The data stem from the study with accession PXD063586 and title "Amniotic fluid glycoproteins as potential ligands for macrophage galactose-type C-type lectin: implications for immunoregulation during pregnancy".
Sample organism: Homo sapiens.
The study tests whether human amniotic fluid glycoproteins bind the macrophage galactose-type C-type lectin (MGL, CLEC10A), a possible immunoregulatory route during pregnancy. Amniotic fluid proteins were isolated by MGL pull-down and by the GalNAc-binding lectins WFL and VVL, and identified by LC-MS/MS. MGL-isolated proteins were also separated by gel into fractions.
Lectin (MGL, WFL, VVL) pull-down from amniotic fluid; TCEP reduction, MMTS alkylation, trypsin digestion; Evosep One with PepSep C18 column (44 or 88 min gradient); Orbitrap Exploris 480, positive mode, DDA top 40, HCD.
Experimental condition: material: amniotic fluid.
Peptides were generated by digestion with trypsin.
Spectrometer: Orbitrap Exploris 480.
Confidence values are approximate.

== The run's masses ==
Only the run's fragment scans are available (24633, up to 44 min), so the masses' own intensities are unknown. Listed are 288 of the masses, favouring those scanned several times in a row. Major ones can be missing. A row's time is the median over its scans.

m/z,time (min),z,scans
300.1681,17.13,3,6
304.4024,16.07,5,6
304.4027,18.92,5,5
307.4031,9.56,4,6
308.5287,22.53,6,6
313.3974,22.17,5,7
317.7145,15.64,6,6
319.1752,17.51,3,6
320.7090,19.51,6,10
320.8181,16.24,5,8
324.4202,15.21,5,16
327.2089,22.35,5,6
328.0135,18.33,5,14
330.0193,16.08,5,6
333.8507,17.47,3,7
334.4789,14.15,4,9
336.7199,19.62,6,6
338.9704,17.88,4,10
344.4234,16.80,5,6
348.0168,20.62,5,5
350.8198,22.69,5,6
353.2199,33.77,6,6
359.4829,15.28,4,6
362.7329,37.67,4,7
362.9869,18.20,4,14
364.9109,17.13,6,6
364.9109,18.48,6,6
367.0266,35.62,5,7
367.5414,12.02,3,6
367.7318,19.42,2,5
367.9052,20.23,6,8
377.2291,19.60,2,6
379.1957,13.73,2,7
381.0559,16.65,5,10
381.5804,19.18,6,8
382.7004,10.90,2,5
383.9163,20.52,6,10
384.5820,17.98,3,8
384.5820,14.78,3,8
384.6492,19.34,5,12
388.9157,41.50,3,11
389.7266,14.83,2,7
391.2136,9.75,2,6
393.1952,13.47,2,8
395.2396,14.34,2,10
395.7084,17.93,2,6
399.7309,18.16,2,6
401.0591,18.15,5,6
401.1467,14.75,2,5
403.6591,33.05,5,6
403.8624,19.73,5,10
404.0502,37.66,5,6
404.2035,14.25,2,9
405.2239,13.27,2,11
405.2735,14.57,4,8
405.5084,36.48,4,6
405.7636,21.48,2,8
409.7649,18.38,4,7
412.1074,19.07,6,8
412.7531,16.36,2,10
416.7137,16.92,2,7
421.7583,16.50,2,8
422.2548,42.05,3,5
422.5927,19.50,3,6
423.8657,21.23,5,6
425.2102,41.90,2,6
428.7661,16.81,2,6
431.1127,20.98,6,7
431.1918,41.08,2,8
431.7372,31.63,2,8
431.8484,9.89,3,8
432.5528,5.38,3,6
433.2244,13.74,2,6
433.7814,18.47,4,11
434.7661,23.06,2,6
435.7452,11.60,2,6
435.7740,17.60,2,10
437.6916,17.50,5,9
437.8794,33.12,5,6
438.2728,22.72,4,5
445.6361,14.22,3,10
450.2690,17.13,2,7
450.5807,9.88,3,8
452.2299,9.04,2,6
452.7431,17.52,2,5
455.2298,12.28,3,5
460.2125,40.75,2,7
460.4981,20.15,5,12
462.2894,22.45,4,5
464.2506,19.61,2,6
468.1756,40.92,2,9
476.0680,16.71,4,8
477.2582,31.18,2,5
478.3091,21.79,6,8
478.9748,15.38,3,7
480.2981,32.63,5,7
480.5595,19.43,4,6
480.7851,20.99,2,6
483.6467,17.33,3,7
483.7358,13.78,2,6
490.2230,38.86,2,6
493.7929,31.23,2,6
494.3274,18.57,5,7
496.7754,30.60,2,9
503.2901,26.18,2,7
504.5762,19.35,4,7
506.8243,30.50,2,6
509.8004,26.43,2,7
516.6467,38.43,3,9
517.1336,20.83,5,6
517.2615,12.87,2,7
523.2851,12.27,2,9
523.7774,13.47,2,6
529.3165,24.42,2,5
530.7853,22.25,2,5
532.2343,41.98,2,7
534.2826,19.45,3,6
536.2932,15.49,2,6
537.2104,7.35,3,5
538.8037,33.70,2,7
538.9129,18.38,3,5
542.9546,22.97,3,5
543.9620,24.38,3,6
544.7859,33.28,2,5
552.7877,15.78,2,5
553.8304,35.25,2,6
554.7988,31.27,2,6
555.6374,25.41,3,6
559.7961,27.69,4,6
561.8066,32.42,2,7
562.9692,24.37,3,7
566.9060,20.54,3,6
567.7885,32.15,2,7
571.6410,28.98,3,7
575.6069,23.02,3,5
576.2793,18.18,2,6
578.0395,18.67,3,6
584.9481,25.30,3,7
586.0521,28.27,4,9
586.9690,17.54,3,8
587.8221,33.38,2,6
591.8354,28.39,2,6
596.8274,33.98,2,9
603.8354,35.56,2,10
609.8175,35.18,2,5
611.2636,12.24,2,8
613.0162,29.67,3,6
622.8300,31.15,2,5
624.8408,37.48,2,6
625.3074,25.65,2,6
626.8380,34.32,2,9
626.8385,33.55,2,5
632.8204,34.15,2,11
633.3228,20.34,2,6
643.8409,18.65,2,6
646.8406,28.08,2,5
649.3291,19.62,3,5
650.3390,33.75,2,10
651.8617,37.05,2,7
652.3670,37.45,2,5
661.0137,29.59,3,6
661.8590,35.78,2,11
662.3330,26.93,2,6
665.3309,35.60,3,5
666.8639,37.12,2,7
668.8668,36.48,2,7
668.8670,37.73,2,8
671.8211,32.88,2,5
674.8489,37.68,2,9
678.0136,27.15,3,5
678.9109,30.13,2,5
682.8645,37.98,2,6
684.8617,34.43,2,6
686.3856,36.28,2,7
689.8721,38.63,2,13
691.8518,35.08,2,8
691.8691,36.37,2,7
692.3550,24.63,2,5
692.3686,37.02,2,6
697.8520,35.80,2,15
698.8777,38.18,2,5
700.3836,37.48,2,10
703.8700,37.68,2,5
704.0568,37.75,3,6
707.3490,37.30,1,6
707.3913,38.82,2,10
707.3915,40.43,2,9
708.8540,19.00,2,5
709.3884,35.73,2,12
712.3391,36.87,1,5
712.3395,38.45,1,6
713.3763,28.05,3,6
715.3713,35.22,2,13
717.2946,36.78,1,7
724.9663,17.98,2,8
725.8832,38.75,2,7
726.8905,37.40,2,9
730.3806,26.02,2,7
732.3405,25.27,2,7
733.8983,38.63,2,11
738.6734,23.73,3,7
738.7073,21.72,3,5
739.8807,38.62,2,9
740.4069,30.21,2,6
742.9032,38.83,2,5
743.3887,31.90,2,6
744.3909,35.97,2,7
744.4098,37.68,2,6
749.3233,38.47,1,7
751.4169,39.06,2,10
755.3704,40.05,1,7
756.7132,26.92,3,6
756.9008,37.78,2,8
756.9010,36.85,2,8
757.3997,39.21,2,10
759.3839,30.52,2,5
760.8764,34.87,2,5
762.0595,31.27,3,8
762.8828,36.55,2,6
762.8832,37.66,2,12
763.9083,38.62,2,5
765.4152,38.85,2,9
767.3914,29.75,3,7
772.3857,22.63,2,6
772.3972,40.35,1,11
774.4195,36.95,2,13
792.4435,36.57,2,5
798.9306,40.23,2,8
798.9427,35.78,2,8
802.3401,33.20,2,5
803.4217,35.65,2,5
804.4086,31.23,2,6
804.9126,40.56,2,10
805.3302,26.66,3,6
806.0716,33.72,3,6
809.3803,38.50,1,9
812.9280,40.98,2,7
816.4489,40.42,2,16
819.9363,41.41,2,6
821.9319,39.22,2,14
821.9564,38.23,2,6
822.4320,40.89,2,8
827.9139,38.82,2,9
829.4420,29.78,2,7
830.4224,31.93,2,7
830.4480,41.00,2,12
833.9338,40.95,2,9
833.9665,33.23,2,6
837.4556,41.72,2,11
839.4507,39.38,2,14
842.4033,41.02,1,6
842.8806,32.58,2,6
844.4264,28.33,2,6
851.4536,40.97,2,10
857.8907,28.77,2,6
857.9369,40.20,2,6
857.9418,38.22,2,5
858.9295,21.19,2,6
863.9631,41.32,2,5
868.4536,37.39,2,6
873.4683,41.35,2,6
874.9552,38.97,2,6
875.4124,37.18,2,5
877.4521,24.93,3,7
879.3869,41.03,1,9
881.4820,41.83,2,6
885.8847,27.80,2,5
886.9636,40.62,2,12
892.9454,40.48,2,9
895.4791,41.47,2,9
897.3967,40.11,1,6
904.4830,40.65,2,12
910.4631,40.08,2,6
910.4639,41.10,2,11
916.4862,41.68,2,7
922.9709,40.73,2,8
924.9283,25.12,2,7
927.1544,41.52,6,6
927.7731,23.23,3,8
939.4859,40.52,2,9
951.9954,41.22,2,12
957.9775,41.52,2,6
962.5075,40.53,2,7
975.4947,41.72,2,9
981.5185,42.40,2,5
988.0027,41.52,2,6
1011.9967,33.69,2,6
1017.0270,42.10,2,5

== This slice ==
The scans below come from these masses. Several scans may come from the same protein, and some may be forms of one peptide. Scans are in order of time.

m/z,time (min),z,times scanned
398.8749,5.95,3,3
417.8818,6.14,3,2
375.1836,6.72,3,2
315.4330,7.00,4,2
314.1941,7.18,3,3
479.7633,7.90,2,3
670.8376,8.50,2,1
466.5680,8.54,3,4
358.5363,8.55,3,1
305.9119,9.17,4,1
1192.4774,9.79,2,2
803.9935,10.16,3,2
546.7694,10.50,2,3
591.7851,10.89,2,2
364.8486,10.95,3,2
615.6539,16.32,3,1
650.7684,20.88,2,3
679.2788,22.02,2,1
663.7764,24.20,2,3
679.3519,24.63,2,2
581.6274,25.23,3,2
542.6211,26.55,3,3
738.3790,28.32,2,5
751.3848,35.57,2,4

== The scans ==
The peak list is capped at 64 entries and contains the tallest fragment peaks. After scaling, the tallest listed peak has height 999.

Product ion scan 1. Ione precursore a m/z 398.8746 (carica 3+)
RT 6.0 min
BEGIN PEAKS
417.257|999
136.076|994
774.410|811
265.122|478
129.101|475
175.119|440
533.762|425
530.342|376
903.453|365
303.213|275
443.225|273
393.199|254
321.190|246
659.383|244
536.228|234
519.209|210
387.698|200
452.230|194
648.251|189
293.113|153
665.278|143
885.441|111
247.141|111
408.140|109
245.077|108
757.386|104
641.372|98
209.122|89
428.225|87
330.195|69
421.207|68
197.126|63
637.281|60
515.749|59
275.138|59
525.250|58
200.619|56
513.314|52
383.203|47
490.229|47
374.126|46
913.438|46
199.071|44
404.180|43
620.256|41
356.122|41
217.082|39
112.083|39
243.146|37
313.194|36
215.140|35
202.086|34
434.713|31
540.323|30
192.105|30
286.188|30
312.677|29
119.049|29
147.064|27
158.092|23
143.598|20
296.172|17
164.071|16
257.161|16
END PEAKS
What it could be:
  KYEDEINKR, 99%
From: Keratin, type II cytoskeletal 1 (KRT1, P04264) (or a close relative), a common contaminant
Marked peaks: Imm-Y = 136.08, y(2)-NH3 2+ = 143.60, y(1)-NH3 = 158.09, y(1) = 175.12, y(3)-NH3 2+ = 200.62, int(ED-CO) = 217.08, int(NK) = 243.15, int(ED) = 245.08, y(4)-NH3 2+ = 257.16, b(2)-NH3 = 275.14, y(2)-NH3 = 286.19, int(YE) = 293.11, y(2) = 303.21, y(5)-H2O 2+ = 321.19, y(5) 2+ = 330.20, prec-NH3 3+ = 393.20, b(3)-NH3 = 404.18, int(YED) = 408.14, y(3) = 417.26, b(3) = 421.21, y(7)-H2O 2+ = 443.23, y(7) 2+ = 452.23, y(4)-NH3 = 513.31, b(4)-NH3 = 519.21, y(8)-NH3 2+ = 525.25, y(4) = 530.34, y(8) 2+ = 533.76, a(5) = 637.28, y(5)-H2O = 641.37, b(5)-NH3 = 648.25, y(5) = 659.38, b(5) = 665.28, y(6)-NH3 = 757.39, y(6) = 774.41, y(7)-H2O = 885.44, y(7) = 903.45

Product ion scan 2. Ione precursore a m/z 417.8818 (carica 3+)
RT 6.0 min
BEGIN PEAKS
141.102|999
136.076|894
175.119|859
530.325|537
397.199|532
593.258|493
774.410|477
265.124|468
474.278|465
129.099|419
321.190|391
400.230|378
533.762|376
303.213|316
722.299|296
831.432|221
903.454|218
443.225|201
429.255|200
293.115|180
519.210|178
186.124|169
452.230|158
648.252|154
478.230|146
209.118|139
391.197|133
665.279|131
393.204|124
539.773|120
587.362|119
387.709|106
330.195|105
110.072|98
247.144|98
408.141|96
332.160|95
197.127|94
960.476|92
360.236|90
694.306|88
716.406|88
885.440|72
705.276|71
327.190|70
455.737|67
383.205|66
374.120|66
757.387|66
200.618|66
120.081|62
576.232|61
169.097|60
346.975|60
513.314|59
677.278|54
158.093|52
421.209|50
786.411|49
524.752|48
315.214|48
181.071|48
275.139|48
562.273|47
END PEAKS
What it could be:
  K[Carbamidomethyl]YEDEINKR, 50%
  [Carbamidomethyl]-KYEDEINKR, 40%
These differ only in where the modification sits.
From: Keratin, type II cytoskeletal 1 (KRT1, P04264) (or a close relative), a common contaminant
Marked peaks for the leading candidate: Imm-Y = 136.08, y(1)-NH3 = 158.09, y(1) = 175.12, y(3)-NH3 2+ = 200.62, int(YE) = 293.12, y(2) = 303.21, a(2) = 321.19, y(5) 2+ = 330.20, b(2)-NH3 = 332.16, int(EDE) = 374.12, y(6) 2+ = 387.71, y(3)-NH3 = 400.23, int(YED) = 408.14, y(7)-H2O 2+ = 443.23, y(7) 2+ = 452.23, b(3) = 478.23, y(4)-NH3 = 513.31, y(8)-H2O 2+ = 524.75, y(8) 2+ = 533.76, b(4)-NH3 = 576.23, b(4) = 593.26, a(5) = 694.31, b(5)-NH3 = 705.28, b(5) = 722.30, y(6)-NH3 = 757.39, y(6) = 774.41, y(7)-H2O = 885.44, y(7) = 903.45

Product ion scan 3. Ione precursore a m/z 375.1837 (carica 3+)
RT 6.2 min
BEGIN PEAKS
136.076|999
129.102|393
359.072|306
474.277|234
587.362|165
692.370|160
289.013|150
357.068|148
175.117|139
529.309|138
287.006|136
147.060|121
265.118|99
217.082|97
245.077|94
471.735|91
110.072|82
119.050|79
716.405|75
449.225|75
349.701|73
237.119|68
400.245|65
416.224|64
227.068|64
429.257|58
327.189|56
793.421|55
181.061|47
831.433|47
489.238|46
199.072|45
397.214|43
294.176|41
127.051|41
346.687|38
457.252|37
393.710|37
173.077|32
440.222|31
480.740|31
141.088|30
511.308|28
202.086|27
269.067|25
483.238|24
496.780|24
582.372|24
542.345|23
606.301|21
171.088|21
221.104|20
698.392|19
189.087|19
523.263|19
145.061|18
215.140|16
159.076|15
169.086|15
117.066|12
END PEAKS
What it could be:
  YEDEINK[Carbamidomethyl]R, 75%
From: Keratin, type II cytoskeletal 1 (KRT1, P04264) (or a close relative), a common contaminant, if the peptide is right
Marked peaks: Imm-Y = 136.08, y(1) = 175.12, a(2) = 265.12, y(5)-H2O 2+ = 349.70, y(6) 2+ = 416.22, y(3)-NH3 = 457.25, y(7)-H2O 2+ = 471.74, y(3) = 474.28, y(7) 2+ = 480.74, y(4) = 587.36, y(5)-H2O = 698.39, y(5) = 716.41, y(6) = 831.43

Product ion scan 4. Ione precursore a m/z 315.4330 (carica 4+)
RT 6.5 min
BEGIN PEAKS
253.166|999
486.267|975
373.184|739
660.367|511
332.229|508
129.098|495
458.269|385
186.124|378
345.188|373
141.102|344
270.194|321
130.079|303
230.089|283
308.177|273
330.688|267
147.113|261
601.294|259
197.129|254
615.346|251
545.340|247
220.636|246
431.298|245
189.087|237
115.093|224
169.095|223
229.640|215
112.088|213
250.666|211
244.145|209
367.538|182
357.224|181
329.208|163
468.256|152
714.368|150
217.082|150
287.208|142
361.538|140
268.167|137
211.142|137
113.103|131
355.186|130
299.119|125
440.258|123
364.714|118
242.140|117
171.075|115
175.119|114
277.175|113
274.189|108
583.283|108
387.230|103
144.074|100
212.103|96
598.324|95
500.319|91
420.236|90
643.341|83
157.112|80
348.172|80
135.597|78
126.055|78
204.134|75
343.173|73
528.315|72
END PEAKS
What it could be:
  LRSEIDNVK[Carbamidomethyl]K, 60%
  LRSEIDNVKK[Carbamidomethyl], 15%
These differ only in where the modification sits.
From: Keratin, type II cytoskeletal 1 (KRT1, P04264) (or a close relative), a common contaminant, if the peptide is right
Marked peaks for the leading candidate: Imm-R-NH3 = 112.09, y(1) = 147.11, b(2)-NH3 = 253.17, b(2) = 270.19, y(5) 2+ = 330.69, y(2) = 332.23, b(3) = 357.22, int(RSE) = 373.18, y(6) 2+ = 387.23, y(3) = 431.30, a(4) = 458.27, b(4)-H2O = 468.26, b(4) = 486.27, y(4)-NH3 = 528.32, y(4) = 545.34, y(5)-NH3 = 643.34, y(5) = 660.37

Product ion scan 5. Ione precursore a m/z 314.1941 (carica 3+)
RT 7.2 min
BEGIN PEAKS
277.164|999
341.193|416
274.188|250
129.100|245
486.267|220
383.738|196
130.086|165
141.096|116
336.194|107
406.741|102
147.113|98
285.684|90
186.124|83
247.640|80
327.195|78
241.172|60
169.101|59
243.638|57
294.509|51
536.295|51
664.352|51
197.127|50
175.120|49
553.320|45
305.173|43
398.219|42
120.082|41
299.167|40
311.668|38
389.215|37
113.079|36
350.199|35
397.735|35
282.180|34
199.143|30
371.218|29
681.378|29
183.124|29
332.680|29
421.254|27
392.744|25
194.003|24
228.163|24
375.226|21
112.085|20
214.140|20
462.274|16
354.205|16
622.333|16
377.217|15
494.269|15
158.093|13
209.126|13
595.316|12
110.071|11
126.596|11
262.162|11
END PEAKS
What it could be:
  [Delta:H(2)C(2)]-RRVDQLK, 80%
From: Keratin, type II cytoskeletal 1 (KRT1, P04264) (or a close relative), a common contaminant, if the peptide is right
Marked peaks: y(1)-NH3 = 130.09, y(1) = 147.11, b(1) = 183.12, b(4) 2+ = 277.16, b(5)-NH3 2+ = 332.68, b(5) 2+ = 341.19, y(6)-NH3 2+ = 371.22, b(6) 2+ = 397.74, b(4)-NH3 = 536.30, b(4) = 553.32, b(5)-NH3 = 664.35, b(5) = 681.38

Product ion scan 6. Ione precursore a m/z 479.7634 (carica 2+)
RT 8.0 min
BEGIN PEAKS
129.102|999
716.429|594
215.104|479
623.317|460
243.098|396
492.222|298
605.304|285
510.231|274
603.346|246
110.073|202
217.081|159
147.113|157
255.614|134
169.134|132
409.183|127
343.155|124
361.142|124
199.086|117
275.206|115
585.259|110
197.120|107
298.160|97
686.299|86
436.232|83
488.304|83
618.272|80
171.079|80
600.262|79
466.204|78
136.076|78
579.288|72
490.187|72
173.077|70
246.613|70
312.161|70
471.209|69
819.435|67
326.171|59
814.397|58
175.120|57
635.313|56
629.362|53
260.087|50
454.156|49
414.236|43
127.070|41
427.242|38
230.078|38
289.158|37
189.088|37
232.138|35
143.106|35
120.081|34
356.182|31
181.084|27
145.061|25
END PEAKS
What it could be:
  [Delta:H(2)C(2)]-SEIDNVKK, 75%
From: Keratin, type II cytoskeletal 1 (KRT1, P04264) (or a close relative), a common contaminant, if the peptide is right
Marked peaks: y(1)-H2O = 129.10, y(1) = 147.11, a(2) = 215.10, b(2) = 243.10, y(2) = 275.21, b(3) = 356.18, y(7)-H2O 2+ = 414.24, b(4) = 471.21, b(5) = 585.26, y(5) = 603.35, y(6) = 716.43

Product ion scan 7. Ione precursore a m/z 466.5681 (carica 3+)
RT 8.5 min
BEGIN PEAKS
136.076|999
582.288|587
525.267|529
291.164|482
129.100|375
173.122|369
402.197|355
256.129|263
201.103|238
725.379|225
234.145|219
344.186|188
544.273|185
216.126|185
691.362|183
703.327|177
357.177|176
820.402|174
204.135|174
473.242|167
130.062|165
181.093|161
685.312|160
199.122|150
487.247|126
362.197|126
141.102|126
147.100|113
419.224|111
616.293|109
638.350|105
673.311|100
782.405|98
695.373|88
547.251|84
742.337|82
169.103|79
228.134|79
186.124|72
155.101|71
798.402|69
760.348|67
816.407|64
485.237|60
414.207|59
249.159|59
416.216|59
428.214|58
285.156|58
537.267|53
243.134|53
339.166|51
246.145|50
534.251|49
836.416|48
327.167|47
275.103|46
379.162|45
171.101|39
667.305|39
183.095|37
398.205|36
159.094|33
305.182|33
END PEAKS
What it could be: not identified

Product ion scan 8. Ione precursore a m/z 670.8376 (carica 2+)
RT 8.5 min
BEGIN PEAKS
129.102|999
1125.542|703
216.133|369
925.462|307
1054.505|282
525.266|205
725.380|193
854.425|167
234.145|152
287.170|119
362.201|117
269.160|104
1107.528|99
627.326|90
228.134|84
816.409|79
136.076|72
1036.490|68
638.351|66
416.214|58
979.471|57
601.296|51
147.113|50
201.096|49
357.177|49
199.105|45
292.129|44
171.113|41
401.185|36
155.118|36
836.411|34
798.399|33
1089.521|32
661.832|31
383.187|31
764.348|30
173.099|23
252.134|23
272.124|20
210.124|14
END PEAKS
What it could be:
  SKAEAESLYQSK, 99%
From: Keratin, type II cytoskeletal 1 (KRT1, P04264) (or a close relative), a common contaminant
Marked peaks: y(1)-H2O = 129.10, Imm-Y = 136.08, y(1) = 147.11, b(2)-NH3 = 199.11, b(2) = 216.13, y(2) = 234.15, b(3)-H2O = 269.16, int(AEA) = 272.12, b(3) = 287.17, int(YQ) = 292.13, y(3) = 362.20, b(4) = 416.21, y(4) = 525.27, y(11) 2+ = 627.33, y(5) = 638.35, prec-H2O 2+ = 661.83, y(6) = 725.38, b(8)-H2O = 798.40, b(8) = 816.41, y(7)-H2O = 836.41, y(7) = 854.43, y(8) = 925.46, b(9) = 979.47, y(9)-H2O = 1036.49, y(9) = 1054.51, b(10)-H2O = 1089.52, b(10) = 1107.53, y(10) = 1125.54

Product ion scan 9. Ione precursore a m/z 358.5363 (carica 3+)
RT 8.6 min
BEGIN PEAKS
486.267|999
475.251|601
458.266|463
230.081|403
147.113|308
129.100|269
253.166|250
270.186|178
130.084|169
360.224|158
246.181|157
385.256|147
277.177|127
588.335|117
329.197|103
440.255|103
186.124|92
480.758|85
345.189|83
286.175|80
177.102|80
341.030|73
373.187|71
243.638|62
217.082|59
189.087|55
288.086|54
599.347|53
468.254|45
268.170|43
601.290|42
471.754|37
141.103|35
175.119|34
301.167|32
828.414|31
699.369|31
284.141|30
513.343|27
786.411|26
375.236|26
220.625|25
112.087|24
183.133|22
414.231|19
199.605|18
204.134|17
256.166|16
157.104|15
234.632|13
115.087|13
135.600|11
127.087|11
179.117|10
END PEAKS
What it could be:
  LRSEIDNVK, 99%
From: Keratin, type II cytoskeletal 1 (KRT1, P04264) (or a close relative), a common contaminant
Marked peaks: Imm-R-NH3 = 112.09, b(2)-NH3 2+ = 127.09, b(2) 2+ = 135.60, y(1) = 147.11, b(3) 2+ = 179.12, int(SE-CO) = 189.09, int(SE) = 217.08, b(4)-H2O 2+ = 234.63, b(4) 2+ = 243.64, y(2) = 246.18, b(2)-NH3 = 253.17, y(3) = 360.22, b(4)-H2O = 468.25, y(8)-H2O 2+ = 471.75, y(4) = 475.25, y(8) 2+ = 480.76, b(4) = 486.27, y(5) = 588.34, b(5) = 599.35, y(6)-H2O = 699.37, b(7) = 828.41

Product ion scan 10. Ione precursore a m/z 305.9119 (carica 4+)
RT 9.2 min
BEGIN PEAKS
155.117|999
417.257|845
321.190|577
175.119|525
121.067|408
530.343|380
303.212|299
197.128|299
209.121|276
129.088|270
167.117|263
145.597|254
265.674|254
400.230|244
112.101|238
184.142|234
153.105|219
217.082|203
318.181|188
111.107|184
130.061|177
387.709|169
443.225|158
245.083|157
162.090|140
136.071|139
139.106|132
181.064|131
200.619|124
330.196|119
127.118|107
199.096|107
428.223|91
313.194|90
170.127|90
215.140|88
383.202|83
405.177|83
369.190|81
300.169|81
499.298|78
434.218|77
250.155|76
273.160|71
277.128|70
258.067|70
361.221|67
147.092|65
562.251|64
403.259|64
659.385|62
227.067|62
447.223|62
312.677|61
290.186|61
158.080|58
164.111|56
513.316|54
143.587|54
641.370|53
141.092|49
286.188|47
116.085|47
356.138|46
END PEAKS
Relative to scan 1, this peptide measures about 26.02 Da heavier. The peaks in common include scan 1's y(1), y(2), y(3), y(4), y(5) and y(5) 2+. Moved by the same mass: that scan's b(3) to 447.22.
What it could be:
  [Delta:H(2)C(2)]-KYEDEINKR, 90%
From: Keratin, type II cytoskeletal 1 (KRT1, P04264) (or a close relative), a common contaminant
Marked peaks: b(1) = 155.12, y(1) = 175.12, y(3)-NH3 2+ = 200.62, y(4) 2+ = 265.67, y(2)-NH3 = 286.19, a(2) = 290.19, b(2)-H2O = 300.17, y(2) = 303.21, b(2) = 318.18, y(5)-H2O 2+ = 321.19, y(5) 2+ = 330.20, y(6) 2+ = 387.71, y(3)-NH3 = 400.23, y(3) = 417.26, y(7)-H2O 2+ = 443.23, b(3) = 447.22, y(4)-NH3 = 513.32, y(4) = 530.34, b(4) = 562.25, y(5)-H2O = 641.37, y(5) = 659.39

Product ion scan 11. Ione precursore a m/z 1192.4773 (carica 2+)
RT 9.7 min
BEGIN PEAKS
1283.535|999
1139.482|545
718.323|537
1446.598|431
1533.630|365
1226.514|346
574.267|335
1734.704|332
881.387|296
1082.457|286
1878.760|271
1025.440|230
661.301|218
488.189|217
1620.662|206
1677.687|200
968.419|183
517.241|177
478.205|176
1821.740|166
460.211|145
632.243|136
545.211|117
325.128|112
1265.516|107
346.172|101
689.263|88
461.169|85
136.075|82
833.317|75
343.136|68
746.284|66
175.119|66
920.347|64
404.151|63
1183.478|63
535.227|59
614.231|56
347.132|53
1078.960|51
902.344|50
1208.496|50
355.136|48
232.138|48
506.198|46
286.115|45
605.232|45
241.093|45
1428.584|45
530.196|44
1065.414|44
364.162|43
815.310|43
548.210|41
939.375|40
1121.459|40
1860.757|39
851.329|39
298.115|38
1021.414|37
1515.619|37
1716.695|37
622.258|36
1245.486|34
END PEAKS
What it could be:
  GGGGGGYGSGGSSYGSGGGSYGSGGGGGGGR, 99%
From: Keratin, type II cytoskeletal 1 (KRT1, P04264) (or a close relative), a common contaminant
Marked peaks: Imm-Y = 136.08, y(1) = 175.12, y(2) = 232.14, b(5) = 286.12, b(6)-H2O = 325.13, b(6) = 343.14, a(7) = 478.21, b(7)-H2O = 488.19, b(7) = 506.20, b(8)-H2O = 545.21, y(8) = 574.27, b(9)-H2O = 632.24, y(9) = 661.30, b(10)-H2O = 689.26, y(10) = 718.32, b(11)-H2O = 746.28, b(12)-H2O = 833.32, b(12) = 851.33, y(11) = 881.39, b(13)-H2O = 920.35, y(12) = 968.42, y(25) 2+ = 1021.41, y(13) = 1025.44, y(14) = 1082.46, y(15) = 1139.48, prec-H2O 2+ = 1183.48, y(16)-H2O = 1208.50, y(16) = 1226.51, b(16) = 1245.49, y(17)-H2O = 1265.52, y(17) = 1283.54, y(18)-H2O = 1428.58, y(18) = 1446.60, y(19)-H2O = 1515.62, y(19) = 1533.63, y(20) = 1620.66, y(21) = 1677.69, y(22)-H2O = 1716.70, y(22) = 1734.70, y(23) = 1821.74, y(24)-H2O = 1860.76, y(24) = 1878.76

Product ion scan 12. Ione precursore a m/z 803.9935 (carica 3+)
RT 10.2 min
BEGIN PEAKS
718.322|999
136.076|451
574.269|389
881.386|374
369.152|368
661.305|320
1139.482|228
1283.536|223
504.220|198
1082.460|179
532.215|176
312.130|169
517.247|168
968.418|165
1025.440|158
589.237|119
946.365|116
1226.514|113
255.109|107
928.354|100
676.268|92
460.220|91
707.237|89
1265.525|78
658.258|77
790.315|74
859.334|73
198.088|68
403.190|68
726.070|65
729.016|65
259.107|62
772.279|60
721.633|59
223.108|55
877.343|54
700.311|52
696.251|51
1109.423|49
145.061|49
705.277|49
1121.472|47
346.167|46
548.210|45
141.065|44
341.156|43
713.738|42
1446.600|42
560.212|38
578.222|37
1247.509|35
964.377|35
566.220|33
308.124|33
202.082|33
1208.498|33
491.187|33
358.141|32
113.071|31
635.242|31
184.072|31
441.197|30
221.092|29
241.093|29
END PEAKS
Compared with scan 11, the neutral mass is about 26.02 Da heavier. Recurring here: that scan's y(11), y(12), y(13), y(14), y(15), y(16), y(17) and y(18). Shifted by that mass: that scan's b(5) to 312.13, b(6) to 369.15, b(7) to 532.22, b(12) to 877.34.
What it could be:
  [Delta:H(2)C(2)]-GGGGGGYGSGGSSYGSGGGSYGSGGGGGGGR, 85%
From: Keratin, type II cytoskeletal 1 (KRT1, P04264) (or a close relative), a common contaminant
Marked peaks: a(2) = 113.07, Imm-Y = 136.08, b(2) = 141.07, int(GS) = 145.06, int(GSG-H2O) = 184.07, b(3) = 198.09, int(GSG) = 202.08, int(GY) = 221.09, b(4) = 255.11, int(YGS) = 308.12, b(5) = 312.13, a(6) = 341.16, b(6) = 369.15, y(11) 2+ = 441.20, y(13)-H2O 2+ = 504.22, y(7) = 517.25, b(7) = 532.22, y(8) = 574.27, b(8) = 589.24, b(9)-H2O = 658.26, y(9) = 661.31, b(9) = 676.27, y(10)-H2O = 700.31, y(10) = 718.32, b(11) = 790.32, b(12)-H2O = 859.33, b(12) = 877.34, y(11) = 881.39, b(13)-H2O = 946.37, b(13) = 964.38, y(12) = 968.42, y(13) = 1025.44, y(14) = 1082.46, b(14)-H2O = 1109.42, y(15)-H2O = 1121.47, y(15) = 1139.48, y(16)-H2O = 1208.50, y(16) = 1226.51, y(17)-H2O = 1265.53, y(17) = 1283.54, y(18) = 1446.60

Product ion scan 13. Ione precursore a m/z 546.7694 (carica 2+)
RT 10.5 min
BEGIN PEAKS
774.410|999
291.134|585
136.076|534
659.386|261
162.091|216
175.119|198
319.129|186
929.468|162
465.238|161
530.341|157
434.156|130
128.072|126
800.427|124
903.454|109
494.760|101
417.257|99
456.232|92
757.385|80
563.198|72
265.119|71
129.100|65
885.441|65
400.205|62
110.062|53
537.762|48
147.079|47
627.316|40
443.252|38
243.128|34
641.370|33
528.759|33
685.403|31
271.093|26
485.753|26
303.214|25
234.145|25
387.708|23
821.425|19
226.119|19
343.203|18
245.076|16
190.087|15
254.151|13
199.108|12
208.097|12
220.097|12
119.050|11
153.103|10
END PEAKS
Against scan 10, the neutral mass is about 128.09 Da lighter. Recurring here: scan 10's y(1), y(2), y(3), y(4), y(5) and y(6) 2+. Shifted by that mass: scan 10's b(2) to 190.09 (b(1) here), b(3) to 319.13 (b(2) here), b(4) to 434.16 (b(3) here).
What it could be:
  [Delta:H(2)C(2)]-YEDEINKR, 85%
From: Keratin, type II cytoskeletal 1 (KRT1, P04264) (or a close relative), a common contaminant
Marked peaks: Imm-Y = 136.08, a(1) = 162.09, y(1) = 175.12, b(1) = 190.09, int(ED) = 245.08, a(2) = 291.13, y(2) = 303.21, b(2) = 319.13, y(6) 2+ = 387.71, y(3) = 417.26, b(3) = 434.16, y(4) = 530.34, prec-H2O 2+ = 537.76, b(4) = 563.20, y(5)-H2O = 641.37, y(5) = 659.39, y(6)-NH3 = 757.39, y(6) = 774.41, y(7)-H2O = 885.44, y(7) = 903.45

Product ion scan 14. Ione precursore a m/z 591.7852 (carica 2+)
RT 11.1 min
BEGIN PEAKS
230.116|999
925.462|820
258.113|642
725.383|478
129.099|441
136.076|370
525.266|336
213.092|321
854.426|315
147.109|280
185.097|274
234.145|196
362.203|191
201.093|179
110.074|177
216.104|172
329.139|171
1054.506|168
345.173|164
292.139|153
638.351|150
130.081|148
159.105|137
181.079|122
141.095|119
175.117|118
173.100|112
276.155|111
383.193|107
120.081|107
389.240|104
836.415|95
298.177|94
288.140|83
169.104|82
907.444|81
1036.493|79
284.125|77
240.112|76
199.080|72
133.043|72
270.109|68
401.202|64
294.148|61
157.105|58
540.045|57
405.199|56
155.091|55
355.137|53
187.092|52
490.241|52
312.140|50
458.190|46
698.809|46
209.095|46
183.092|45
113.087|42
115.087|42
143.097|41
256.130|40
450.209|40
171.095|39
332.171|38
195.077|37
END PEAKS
Relative to scan 8, the neutral mass is about 158.10 Da lighter. Shared peaks include that scan's y(2), y(3), y(4), y(5), y(6), y(7), y(8) and y(9).
What it could be:
  [Carbamidomethyl]-AEAESLYQSK, 85%
From: Keratin, type II cytoskeletal 1 (KRT1, P04264) (or a close relative), a common contaminant
Marked peaks: Imm-Y = 136.08, a(2) = 230.12, y(2) = 234.15, y(3)-NH3 = 345.17, y(3) = 362.20, int(AESL) = 401.20, b(4) = 458.19, y(4) = 525.27, y(5) = 638.35, y(6) = 725.38, y(7)-H2O = 836.42, y(7) = 854.43, y(8)-H2O = 907.44, y(8) = 925.46, y(9)-H2O = 1036.49, y(9) = 1054.51

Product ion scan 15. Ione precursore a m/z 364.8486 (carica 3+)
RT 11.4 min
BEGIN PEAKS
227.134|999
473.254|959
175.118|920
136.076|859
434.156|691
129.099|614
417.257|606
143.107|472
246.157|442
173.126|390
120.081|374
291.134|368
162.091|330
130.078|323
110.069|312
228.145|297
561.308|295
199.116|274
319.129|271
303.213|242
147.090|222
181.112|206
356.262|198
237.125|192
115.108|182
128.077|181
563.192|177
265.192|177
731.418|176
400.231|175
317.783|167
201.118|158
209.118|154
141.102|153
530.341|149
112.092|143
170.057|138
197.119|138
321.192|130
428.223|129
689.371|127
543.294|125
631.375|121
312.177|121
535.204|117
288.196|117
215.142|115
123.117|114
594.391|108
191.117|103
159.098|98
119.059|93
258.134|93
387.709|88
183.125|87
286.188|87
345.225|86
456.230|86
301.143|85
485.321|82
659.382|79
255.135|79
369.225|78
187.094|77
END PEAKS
The same neutral mass as scan 13, in a different charge state. Shared peaks include scan 13's b(3), b(4), y(1), y(2), y(3), y(4), y(5) and y(6) 2+.
What it could be:
  [Delta:H(2)C(2)]-YEDEINKR, 90%
From: Keratin, type II cytoskeletal 1 (KRT1, P04264) (or a close relative), a common contaminant
Marked peaks: Imm-Y = 136.08, a(1) = 162.09, y(1) = 175.12, y(2)-NH3 = 286.19, a(2) = 291.13, y(2) = 303.21, b(2) = 319.13, y(5)-H2O 2+ = 321.19, y(6) 2+ = 387.71, y(3)-NH3 = 400.23, y(3) = 417.26, b(3) = 434.16, y(4) = 530.34, a(4) = 535.20, b(4) = 563.19, y(5) = 659.38

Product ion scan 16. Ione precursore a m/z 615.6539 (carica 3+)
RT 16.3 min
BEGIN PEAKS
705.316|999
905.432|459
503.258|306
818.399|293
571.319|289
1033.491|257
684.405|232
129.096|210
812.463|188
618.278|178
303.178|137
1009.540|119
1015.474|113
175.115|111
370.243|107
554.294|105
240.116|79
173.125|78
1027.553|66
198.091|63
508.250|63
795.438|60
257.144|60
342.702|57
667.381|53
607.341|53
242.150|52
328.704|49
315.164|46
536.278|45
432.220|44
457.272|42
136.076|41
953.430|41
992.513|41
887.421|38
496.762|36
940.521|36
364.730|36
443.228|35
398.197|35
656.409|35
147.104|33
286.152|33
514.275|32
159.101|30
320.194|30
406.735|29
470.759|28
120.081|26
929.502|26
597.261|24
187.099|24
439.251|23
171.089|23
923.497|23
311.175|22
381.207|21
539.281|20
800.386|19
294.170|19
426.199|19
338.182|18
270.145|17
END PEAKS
What it could be:
  KQISNLQQSISDAEQR, 99%
From: Keratin, type II cytoskeletal 1 (KRT1, P04264) (or a close relative), a common contaminant
Marked peaks: b(2)-H2O 2+ = 120.08, int(QI) = 242.15, y(2)-NH3 = 286.15, y(2) = 303.18, int(ISN) = 315.16, b(6) 2+ = 342.70, b(3) = 370.24, b(7) 2+ = 406.74, y(3) = 432.22, int(QISN) = 443.23, b(4) = 457.27, b(8) 2+ = 470.76, y(4) = 503.26, b(9) 2+ = 514.28, b(5)-NH3 = 554.29, b(5) = 571.32, y(5) = 618.28, a(6) = 656.41, b(6)-NH3 = 667.38, b(6) = 684.41, y(6) = 705.32, b(7)-NH3 = 795.44, y(7)-H2O = 800.39, b(7) = 812.46, y(7) = 818.40, y(8)-H2O = 887.42, y(8) = 905.43, b(8)-NH3 = 923.50, b(8) = 940.52, b(9)-H2O = 1009.54, y(9)-H2O = 1015.47, b(9) = 1027.55, y(9) = 1033.49

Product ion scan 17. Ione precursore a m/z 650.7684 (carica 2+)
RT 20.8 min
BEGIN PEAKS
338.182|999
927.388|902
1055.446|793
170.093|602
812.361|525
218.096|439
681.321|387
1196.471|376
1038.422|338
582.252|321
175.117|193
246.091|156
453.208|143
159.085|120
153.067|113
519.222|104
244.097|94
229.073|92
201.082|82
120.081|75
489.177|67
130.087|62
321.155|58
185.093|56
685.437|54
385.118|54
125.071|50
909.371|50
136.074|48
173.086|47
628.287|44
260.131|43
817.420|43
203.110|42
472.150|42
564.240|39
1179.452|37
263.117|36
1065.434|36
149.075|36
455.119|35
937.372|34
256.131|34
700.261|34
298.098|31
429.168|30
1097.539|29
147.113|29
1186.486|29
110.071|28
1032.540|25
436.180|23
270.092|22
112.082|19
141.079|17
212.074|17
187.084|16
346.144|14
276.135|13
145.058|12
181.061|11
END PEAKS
What it could be:
  NMQDMVEDYR, 99%
From: Keratin, type II cytoskeletal 1 (KRT1, P04264) (or a close relative), a common contaminant
Marked peaks: Imm-Y = 136.07, y(1) = 175.12, a(2) = 218.10, b(2) = 246.09, y(2)-NH3 = 321.16, y(2) = 338.18, int(DMV) = 346.14, y(3)-NH3 = 436.18, y(3) = 453.21, b(4)-NH3 = 472.15, b(4) = 489.18, y(8)-H2O 2+ = 519.22, y(4)-H2O = 564.24, y(4) = 582.25, y(5) = 681.32, y(6) = 812.36, y(7)-H2O = 909.37, y(7) = 927.39, y(8)-NH3 = 1038.42, y(8) = 1055.45, y(9) = 1186.49

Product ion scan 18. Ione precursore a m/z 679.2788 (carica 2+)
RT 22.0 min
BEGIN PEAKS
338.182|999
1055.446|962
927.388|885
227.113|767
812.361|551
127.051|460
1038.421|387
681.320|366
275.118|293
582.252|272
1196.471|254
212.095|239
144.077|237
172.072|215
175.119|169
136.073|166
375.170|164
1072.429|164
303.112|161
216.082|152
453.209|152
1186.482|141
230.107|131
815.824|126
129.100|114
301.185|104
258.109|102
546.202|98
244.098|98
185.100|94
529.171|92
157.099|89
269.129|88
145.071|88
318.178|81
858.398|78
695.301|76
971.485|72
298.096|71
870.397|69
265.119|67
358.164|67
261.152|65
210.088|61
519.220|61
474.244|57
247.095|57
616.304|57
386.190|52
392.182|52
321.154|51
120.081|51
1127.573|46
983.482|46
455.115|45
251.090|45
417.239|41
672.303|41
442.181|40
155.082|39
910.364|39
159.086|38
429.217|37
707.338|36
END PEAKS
Against scan 17, the neutral mass is about 57.02 Da heavier. The peaks in common include scan 17's y(2), y(3), y(4), y(5), y(6), y(7), y(8) and y(9). Moved by the same mass: that scan's b(2) to 303.11, b(4) to 546.20.
What it could be:
  [Carbamidomethyl]-NMQDMVEDYR, 85%
From: Keratin, type II cytoskeletal 1 (KRT1, P04264) (or a close relative), a common contaminant
Marked peaks: Imm-Y = 136.07, a(1) = 144.08, b(1) = 172.07, y(1) = 175.12, a(2) = 275.12, b(2) = 303.11, y(2)-NH3 = 321.15, y(2) = 338.18, y(3) = 453.21, y(8)-H2O 2+ = 519.22, b(4)-NH3 = 529.17, b(4) = 546.20, y(4) = 582.25, y(5) = 681.32, y(6) = 812.36, y(7)-NH3 = 910.36, y(7) = 927.39, y(8)-NH3 = 1038.42, y(8) = 1055.45, y(9) = 1186.48

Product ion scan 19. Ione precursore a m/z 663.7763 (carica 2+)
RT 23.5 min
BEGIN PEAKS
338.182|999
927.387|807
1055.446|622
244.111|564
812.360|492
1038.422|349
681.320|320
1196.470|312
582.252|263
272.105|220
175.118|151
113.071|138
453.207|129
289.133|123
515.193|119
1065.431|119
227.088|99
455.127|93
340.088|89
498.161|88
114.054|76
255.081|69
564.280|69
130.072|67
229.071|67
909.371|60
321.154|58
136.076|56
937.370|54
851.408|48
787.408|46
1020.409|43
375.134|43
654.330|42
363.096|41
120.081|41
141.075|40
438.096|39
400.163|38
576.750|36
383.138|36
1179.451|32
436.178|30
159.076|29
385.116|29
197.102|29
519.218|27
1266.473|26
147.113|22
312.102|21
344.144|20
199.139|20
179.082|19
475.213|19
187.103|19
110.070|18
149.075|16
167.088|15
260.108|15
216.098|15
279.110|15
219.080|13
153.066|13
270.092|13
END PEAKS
Compared with scan 17, this peptide measures about 26.02 Da heavier. The peaks in common include scan 17's y(1), y(2), y(3), y(4), y(5), y(6), y(7) and y(8). Shifted by that mass: that scan's b(2) to 272.11, b(4) to 515.19.
What it could be:
  [Delta:H(2)C(2)]-NMQDMVEDYR, 75%
From: Keratin, type II cytoskeletal 1 (KRT1, P04264) (or a close relative), a common contaminant, if the peptide is right
Marked peaks: a(1) = 113.07, Imm-Y = 136.08, y(1) = 175.12, a(2) = 244.11, b(2)-NH3 = 255.08, int(MQ) = 260.11, b(2) = 272.11, y(2)-NH3 = 321.15, y(2) = 338.18, int(VED) = 344.14, int(MQD) = 375.13, b(3)-NH3 = 383.14, b(3) = 400.16, y(3)-NH3 = 436.18, y(3) = 453.21, b(4)-NH3 = 498.16, b(4) = 515.19, y(8)-H2O 2+ = 519.22, y(4) = 582.25, y(5) = 681.32, y(6) = 812.36, y(7)-H2O = 909.37, y(7) = 927.39, y(8)-NH3 = 1038.42, y(8) = 1055.45

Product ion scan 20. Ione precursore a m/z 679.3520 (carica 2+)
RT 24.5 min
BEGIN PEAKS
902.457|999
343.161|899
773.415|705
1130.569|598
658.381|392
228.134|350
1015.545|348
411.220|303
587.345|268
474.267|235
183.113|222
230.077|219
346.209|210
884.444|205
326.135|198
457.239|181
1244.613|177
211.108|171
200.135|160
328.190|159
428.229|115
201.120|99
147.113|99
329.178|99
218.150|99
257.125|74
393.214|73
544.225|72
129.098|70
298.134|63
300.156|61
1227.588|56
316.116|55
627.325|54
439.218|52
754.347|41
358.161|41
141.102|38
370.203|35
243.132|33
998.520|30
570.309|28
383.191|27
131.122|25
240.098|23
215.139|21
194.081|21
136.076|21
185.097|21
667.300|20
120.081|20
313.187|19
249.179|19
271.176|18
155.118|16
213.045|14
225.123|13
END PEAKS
What it could be:
  LNDLEDALQQAK, 99%
From: Keratin, type II cytoskeletal 1 (KRT1, P04264) (or a close relative), a common contaminant
Marked peaks: y(1) = 147.11, b(2)-NH3 = 211.11, y(2) = 218.15, b(2) = 228.13, int(ND) = 230.08, int(QQ) = 257.13, int(DAL) = 300.16, int(ALQ) = 313.19, int(EDA) = 316.12, b(3)-NH3 = 326.14, y(3)-NH3 = 329.18, b(3) = 343.16, y(3) = 346.21, int(DLE) = 358.16, b(4)-NH3 = 439.22, y(4)-NH3 = 457.24, y(4) = 474.27, y(7) = 773.42, b(8) = 884.44, y(8) = 902.46, y(9)-NH3 = 998.52, y(9) = 1015.55, y(10) = 1130.57, y(11)-NH3 = 1227.59, y(11) = 1244.61

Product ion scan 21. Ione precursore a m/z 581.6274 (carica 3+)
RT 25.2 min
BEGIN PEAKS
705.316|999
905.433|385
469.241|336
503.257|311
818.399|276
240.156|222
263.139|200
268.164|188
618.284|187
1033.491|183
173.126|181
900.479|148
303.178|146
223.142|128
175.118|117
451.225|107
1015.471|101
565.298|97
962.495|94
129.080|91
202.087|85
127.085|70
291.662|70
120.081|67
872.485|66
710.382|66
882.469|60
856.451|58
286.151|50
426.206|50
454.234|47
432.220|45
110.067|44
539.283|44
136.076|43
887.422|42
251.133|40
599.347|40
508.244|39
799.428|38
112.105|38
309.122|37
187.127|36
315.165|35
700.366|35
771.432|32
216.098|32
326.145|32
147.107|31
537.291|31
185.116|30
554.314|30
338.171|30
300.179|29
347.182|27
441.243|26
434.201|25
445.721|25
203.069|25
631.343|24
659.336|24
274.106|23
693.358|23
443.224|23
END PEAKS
Relative to scan 16, this peptide measures about 102.08 Da lighter. The peaks in common include that scan's y(2), y(3), y(4), y(5), y(6), y(7), y(8) and y(9). Moved by the same mass: scan 16's b(3) to 268.16 (b(2) here), b(5) to 469.24 (b(4) here), b(7) to 710.38 (b(6) here).
What it could be:
  [Delta:H(2)C(2)]-QISNLQQSISDAEQR, 85%
From: Keratin, type II cytoskeletal 1 (KRT1, P04264) (or a close relative), a common contaminant
Marked peaks: a(1) = 127.09, y(1) = 175.12, int(QS) = 216.10, b(2) = 268.16, y(2)-NH3 = 286.15, y(2) = 303.18, int(ISN) = 315.17, b(3)-NH3 = 338.17, y(3) = 432.22, a(4) = 441.24, int(SNLQ) = 443.22, b(4)-H2O = 451.23, b(4) = 469.24, y(4) = 503.26, y(9)-H2O 2+ = 508.24, b(5)-NH3 = 565.30, y(5) = 618.28, b(6)-NH3 = 693.36, y(6) = 705.32, b(6) = 710.38, y(7) = 818.40, y(8)-H2O = 887.42, y(8) = 905.43, y(9)-H2O = 1015.47, y(9) = 1033.49

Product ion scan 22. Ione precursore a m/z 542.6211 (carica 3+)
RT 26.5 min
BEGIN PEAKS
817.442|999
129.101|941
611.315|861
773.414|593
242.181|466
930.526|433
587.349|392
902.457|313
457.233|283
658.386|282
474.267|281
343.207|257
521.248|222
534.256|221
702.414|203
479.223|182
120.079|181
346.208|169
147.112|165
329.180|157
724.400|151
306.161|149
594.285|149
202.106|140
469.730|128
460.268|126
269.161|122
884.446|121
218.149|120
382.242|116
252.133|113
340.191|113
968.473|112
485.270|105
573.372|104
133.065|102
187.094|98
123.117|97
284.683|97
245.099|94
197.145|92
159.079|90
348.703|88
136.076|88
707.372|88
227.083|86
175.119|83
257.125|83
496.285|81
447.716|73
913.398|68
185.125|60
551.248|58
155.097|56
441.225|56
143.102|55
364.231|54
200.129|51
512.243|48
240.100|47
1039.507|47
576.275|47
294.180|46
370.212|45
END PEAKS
Relative to scan 20, the neutral mass is about 268.15 Da heavier. The peaks in common include scan 20's y(1), y(2), y(3), y(4), y(7) and y(8). Shifted by that mass: scan 20's b(2) to 496.29 (b(4) here), b(3) to 611.32 (b(5) here).
What it could be:
  [Delta:H(2)C(2)]-NKLNDLEDALQQAK, 85%
From: Keratin, type II cytoskeletal 1 (KRT1, P04264) (or a close relative), a common contaminant
Marked peaks: y(1)-H2O = 129.10, y(1) = 147.11, y(2) = 218.15, b(2)-NH3 = 252.13, int(QQ) = 257.13, b(2) = 269.16, y(5) 2+ = 294.18, b(5) 2+ = 306.16, y(3)-NH3 = 329.18, y(3) = 346.21, b(3)-H2O = 364.23, b(3) = 382.24, y(4)-NH3 = 457.23, y(4) = 474.27, b(4) = 496.29, y(5) = 587.35, b(5)-NH3 = 594.29, b(5) = 611.32, y(6) = 658.39, b(6)-NH3 = 707.37, b(6) = 724.40, y(7) = 773.41, y(8)-H2O = 884.45, y(8) = 902.46, b(8) = 968.47, b(9) = 1039.51

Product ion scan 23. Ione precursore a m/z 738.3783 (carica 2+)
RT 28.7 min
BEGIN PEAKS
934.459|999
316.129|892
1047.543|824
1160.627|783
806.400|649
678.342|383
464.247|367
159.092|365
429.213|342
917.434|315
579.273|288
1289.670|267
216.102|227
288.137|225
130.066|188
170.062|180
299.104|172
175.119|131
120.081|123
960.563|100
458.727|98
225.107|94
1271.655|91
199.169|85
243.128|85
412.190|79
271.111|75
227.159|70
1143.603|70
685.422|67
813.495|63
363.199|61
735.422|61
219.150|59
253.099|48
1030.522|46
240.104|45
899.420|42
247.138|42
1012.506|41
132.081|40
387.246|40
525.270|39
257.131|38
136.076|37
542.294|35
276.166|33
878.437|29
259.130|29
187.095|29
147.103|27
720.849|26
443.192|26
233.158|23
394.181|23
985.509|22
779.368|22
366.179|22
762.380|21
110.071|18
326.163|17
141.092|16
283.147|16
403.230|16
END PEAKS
What it could be:
  WELLQQVDTSTR, 99%
From: Keratin, type II cytoskeletal 1 (KRT1, P04264) (or a close relative), a common contaminant
Marked peaks: Imm-W = 159.09, y(1) = 175.12, y(2) = 276.17, a(2) = 288.14, b(2) = 316.13, y(3) = 363.20, b(3) = 429.21, y(8)-H2O 2+ = 458.73, y(4) = 464.25, b(4) = 542.29, y(5) = 579.27, y(6) = 678.34, y(7) = 806.40, y(8)-NH3 = 917.43, y(8) = 934.46, b(8) = 1012.51, y(9)-NH3 = 1030.52, y(9) = 1047.54, y(10)-NH3 = 1143.60, y(10) = 1160.63, y(11)-H2O = 1271.66, y(11) = 1289.67

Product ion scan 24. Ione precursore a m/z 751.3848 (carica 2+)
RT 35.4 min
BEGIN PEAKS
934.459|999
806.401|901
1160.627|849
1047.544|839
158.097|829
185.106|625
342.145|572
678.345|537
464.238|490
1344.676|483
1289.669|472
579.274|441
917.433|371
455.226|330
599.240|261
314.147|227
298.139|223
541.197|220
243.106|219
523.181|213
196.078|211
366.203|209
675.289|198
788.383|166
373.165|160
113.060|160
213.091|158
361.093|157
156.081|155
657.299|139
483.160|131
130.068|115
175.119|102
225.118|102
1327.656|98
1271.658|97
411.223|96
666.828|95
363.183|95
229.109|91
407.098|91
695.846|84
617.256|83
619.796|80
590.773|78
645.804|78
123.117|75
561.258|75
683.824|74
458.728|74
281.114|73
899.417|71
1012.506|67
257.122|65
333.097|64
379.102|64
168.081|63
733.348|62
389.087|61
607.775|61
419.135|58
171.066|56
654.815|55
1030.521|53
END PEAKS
Relative to scan 23, the neutral mass is about 26.01 Da heavier. Recurring here: that scan's y(1), y(5), y(6), y(7), y(8), y(9), y(10) and y(11). Moved by the same mass: that scan's b(2) to 342.15, b(3) to 455.23.
What it could be:
  [Delta:H(2)C(2)]-WELLQQVDTSTR, 80%
From: Keratin, type II cytoskeletal 1 (KRT1, P04264) (or a close relative), a common contaminant, if the peptide is right
Marked peaks: y(1) = 175.12, a(1) = 185.11, int(QQ) = 257.12, a(2) = 314.15, b(2) = 342.15, b(3) = 455.23, y(8)-H2O 2+ = 458.73, y(5)-H2O = 561.26, y(5) = 579.27, y(6) = 678.35, y(7)-H2O = 788.38, y(7) = 806.40, y(8)-NH3 = 917.43, y(8) = 934.46, y(9)-NH3 = 1030.52, y(9) = 1047.54, y(10) = 1160.63, y(11)-H2O = 1271.66, y(11) = 1289.67, b(11) = 1327.66

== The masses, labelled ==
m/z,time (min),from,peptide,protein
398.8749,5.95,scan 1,KYEDEINKR,"KRT1 (or a close relative), a contaminant"
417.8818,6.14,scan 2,K[Carbamidomethyl]YEDEINKR (site uncertain),"KRT1 (or a close relative), a contaminant"
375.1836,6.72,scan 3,YEDEINK[Carbamidomethyl]R (uncertain),"KRT1 (or a close relative), a contaminant, if the peptide is right"
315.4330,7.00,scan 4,LRSEIDNVK[Carbamidomethyl]K (uncertain),"KRT1 (or a close relative), a contaminant, if the peptide is right"
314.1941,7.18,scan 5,[Delta:H(2)C(2)]-RRVDQLK (uncertain),"KRT1 (or a close relative), a contaminant, if the peptide is right"
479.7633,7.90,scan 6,[Delta:H(2)C(2)]-SEIDNVKK (uncertain),"KRT1 (or a close relative), a contaminant, if the peptide is right"
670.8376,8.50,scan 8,SKAEAESLYQSK,"KRT1 (or a close relative), a contaminant"
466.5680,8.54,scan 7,unknown,-
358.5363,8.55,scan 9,LRSEIDNVK,"KRT1 (or a close relative), a contaminant"
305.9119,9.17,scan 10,[Delta:H(2)C(2)]-KYEDEINKR,"KRT1 (or a close relative), a contaminant"
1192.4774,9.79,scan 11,GGGGGGYGSGGSSYGSGGGSYGSGGGGGGGR,"KRT1 (or a close relative), a contaminant"
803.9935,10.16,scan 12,[Delta:H(2)C(2)]-GGGGGGYGSGGSSYGSGGGSYGSGGGGGGGR,"KRT1 (or a close relative), a contaminant"
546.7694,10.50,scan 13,[Delta:H(2)C(2)]-YEDEINKR,"KRT1 (or a close relative), a contaminant"
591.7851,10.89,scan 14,[Carbamidomethyl]-AEAESLYQSK,"KRT1 (or a close relative), a contaminant"
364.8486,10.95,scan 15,[Delta:H(2)C(2)]-YEDEINKR,"KRT1 (or a close relative), a contaminant"
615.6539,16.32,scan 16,KQISNLQQSISDAEQR,"KRT1 (or a close relative), a contaminant"
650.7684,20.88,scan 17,NMQDMVEDYR,"KRT1 (or a close relative), a contaminant"
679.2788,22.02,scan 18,[Carbamidomethyl]-NMQDMVEDYR,"KRT1 (or a close relative), a contaminant"
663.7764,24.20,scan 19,[Delta:H(2)C(2)]-NMQDMVEDYR (uncertain),"KRT1 (or a close relative), a contaminant, if the peptide is right"
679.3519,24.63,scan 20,LNDLEDALQQAK,"KRT1 (or a close relative), a contaminant"
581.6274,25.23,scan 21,[Delta:H(2)C(2)]-QISNLQQSISDAEQR,"KRT1 (or a close relative), a contaminant"
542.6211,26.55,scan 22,[Delta:H(2)C(2)]-NKLNDLEDALQQAK,"KRT1 (or a close relative), a contaminant"
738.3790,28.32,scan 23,WELLQQVDTSTR,"KRT1 (or a close relative), a contaminant"
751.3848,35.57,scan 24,[Delta:H(2)C(2)]-WELLQQVDTSTR (uncertain),"KRT1 (or a close relative), a contaminant, if the peptide is right"

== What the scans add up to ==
- Scans 1, 2, 8, 9, 10, 11, 12, 13, 14, 15, 16, 17, 18, 20, 21, 22 and 23: 12 peptides of Keratin, type II cytoskeletal 1 (KRT1, P04264), a common contaminant. These scans cover residues 212-223, 258-267, 269-277, 365-376, 408-432, 442-455 and 519-549 of its 644 residues. 2 of the peptides could also come from a close relative. Scans 3, 4, 5, 6, 19 and 24 may belong here too.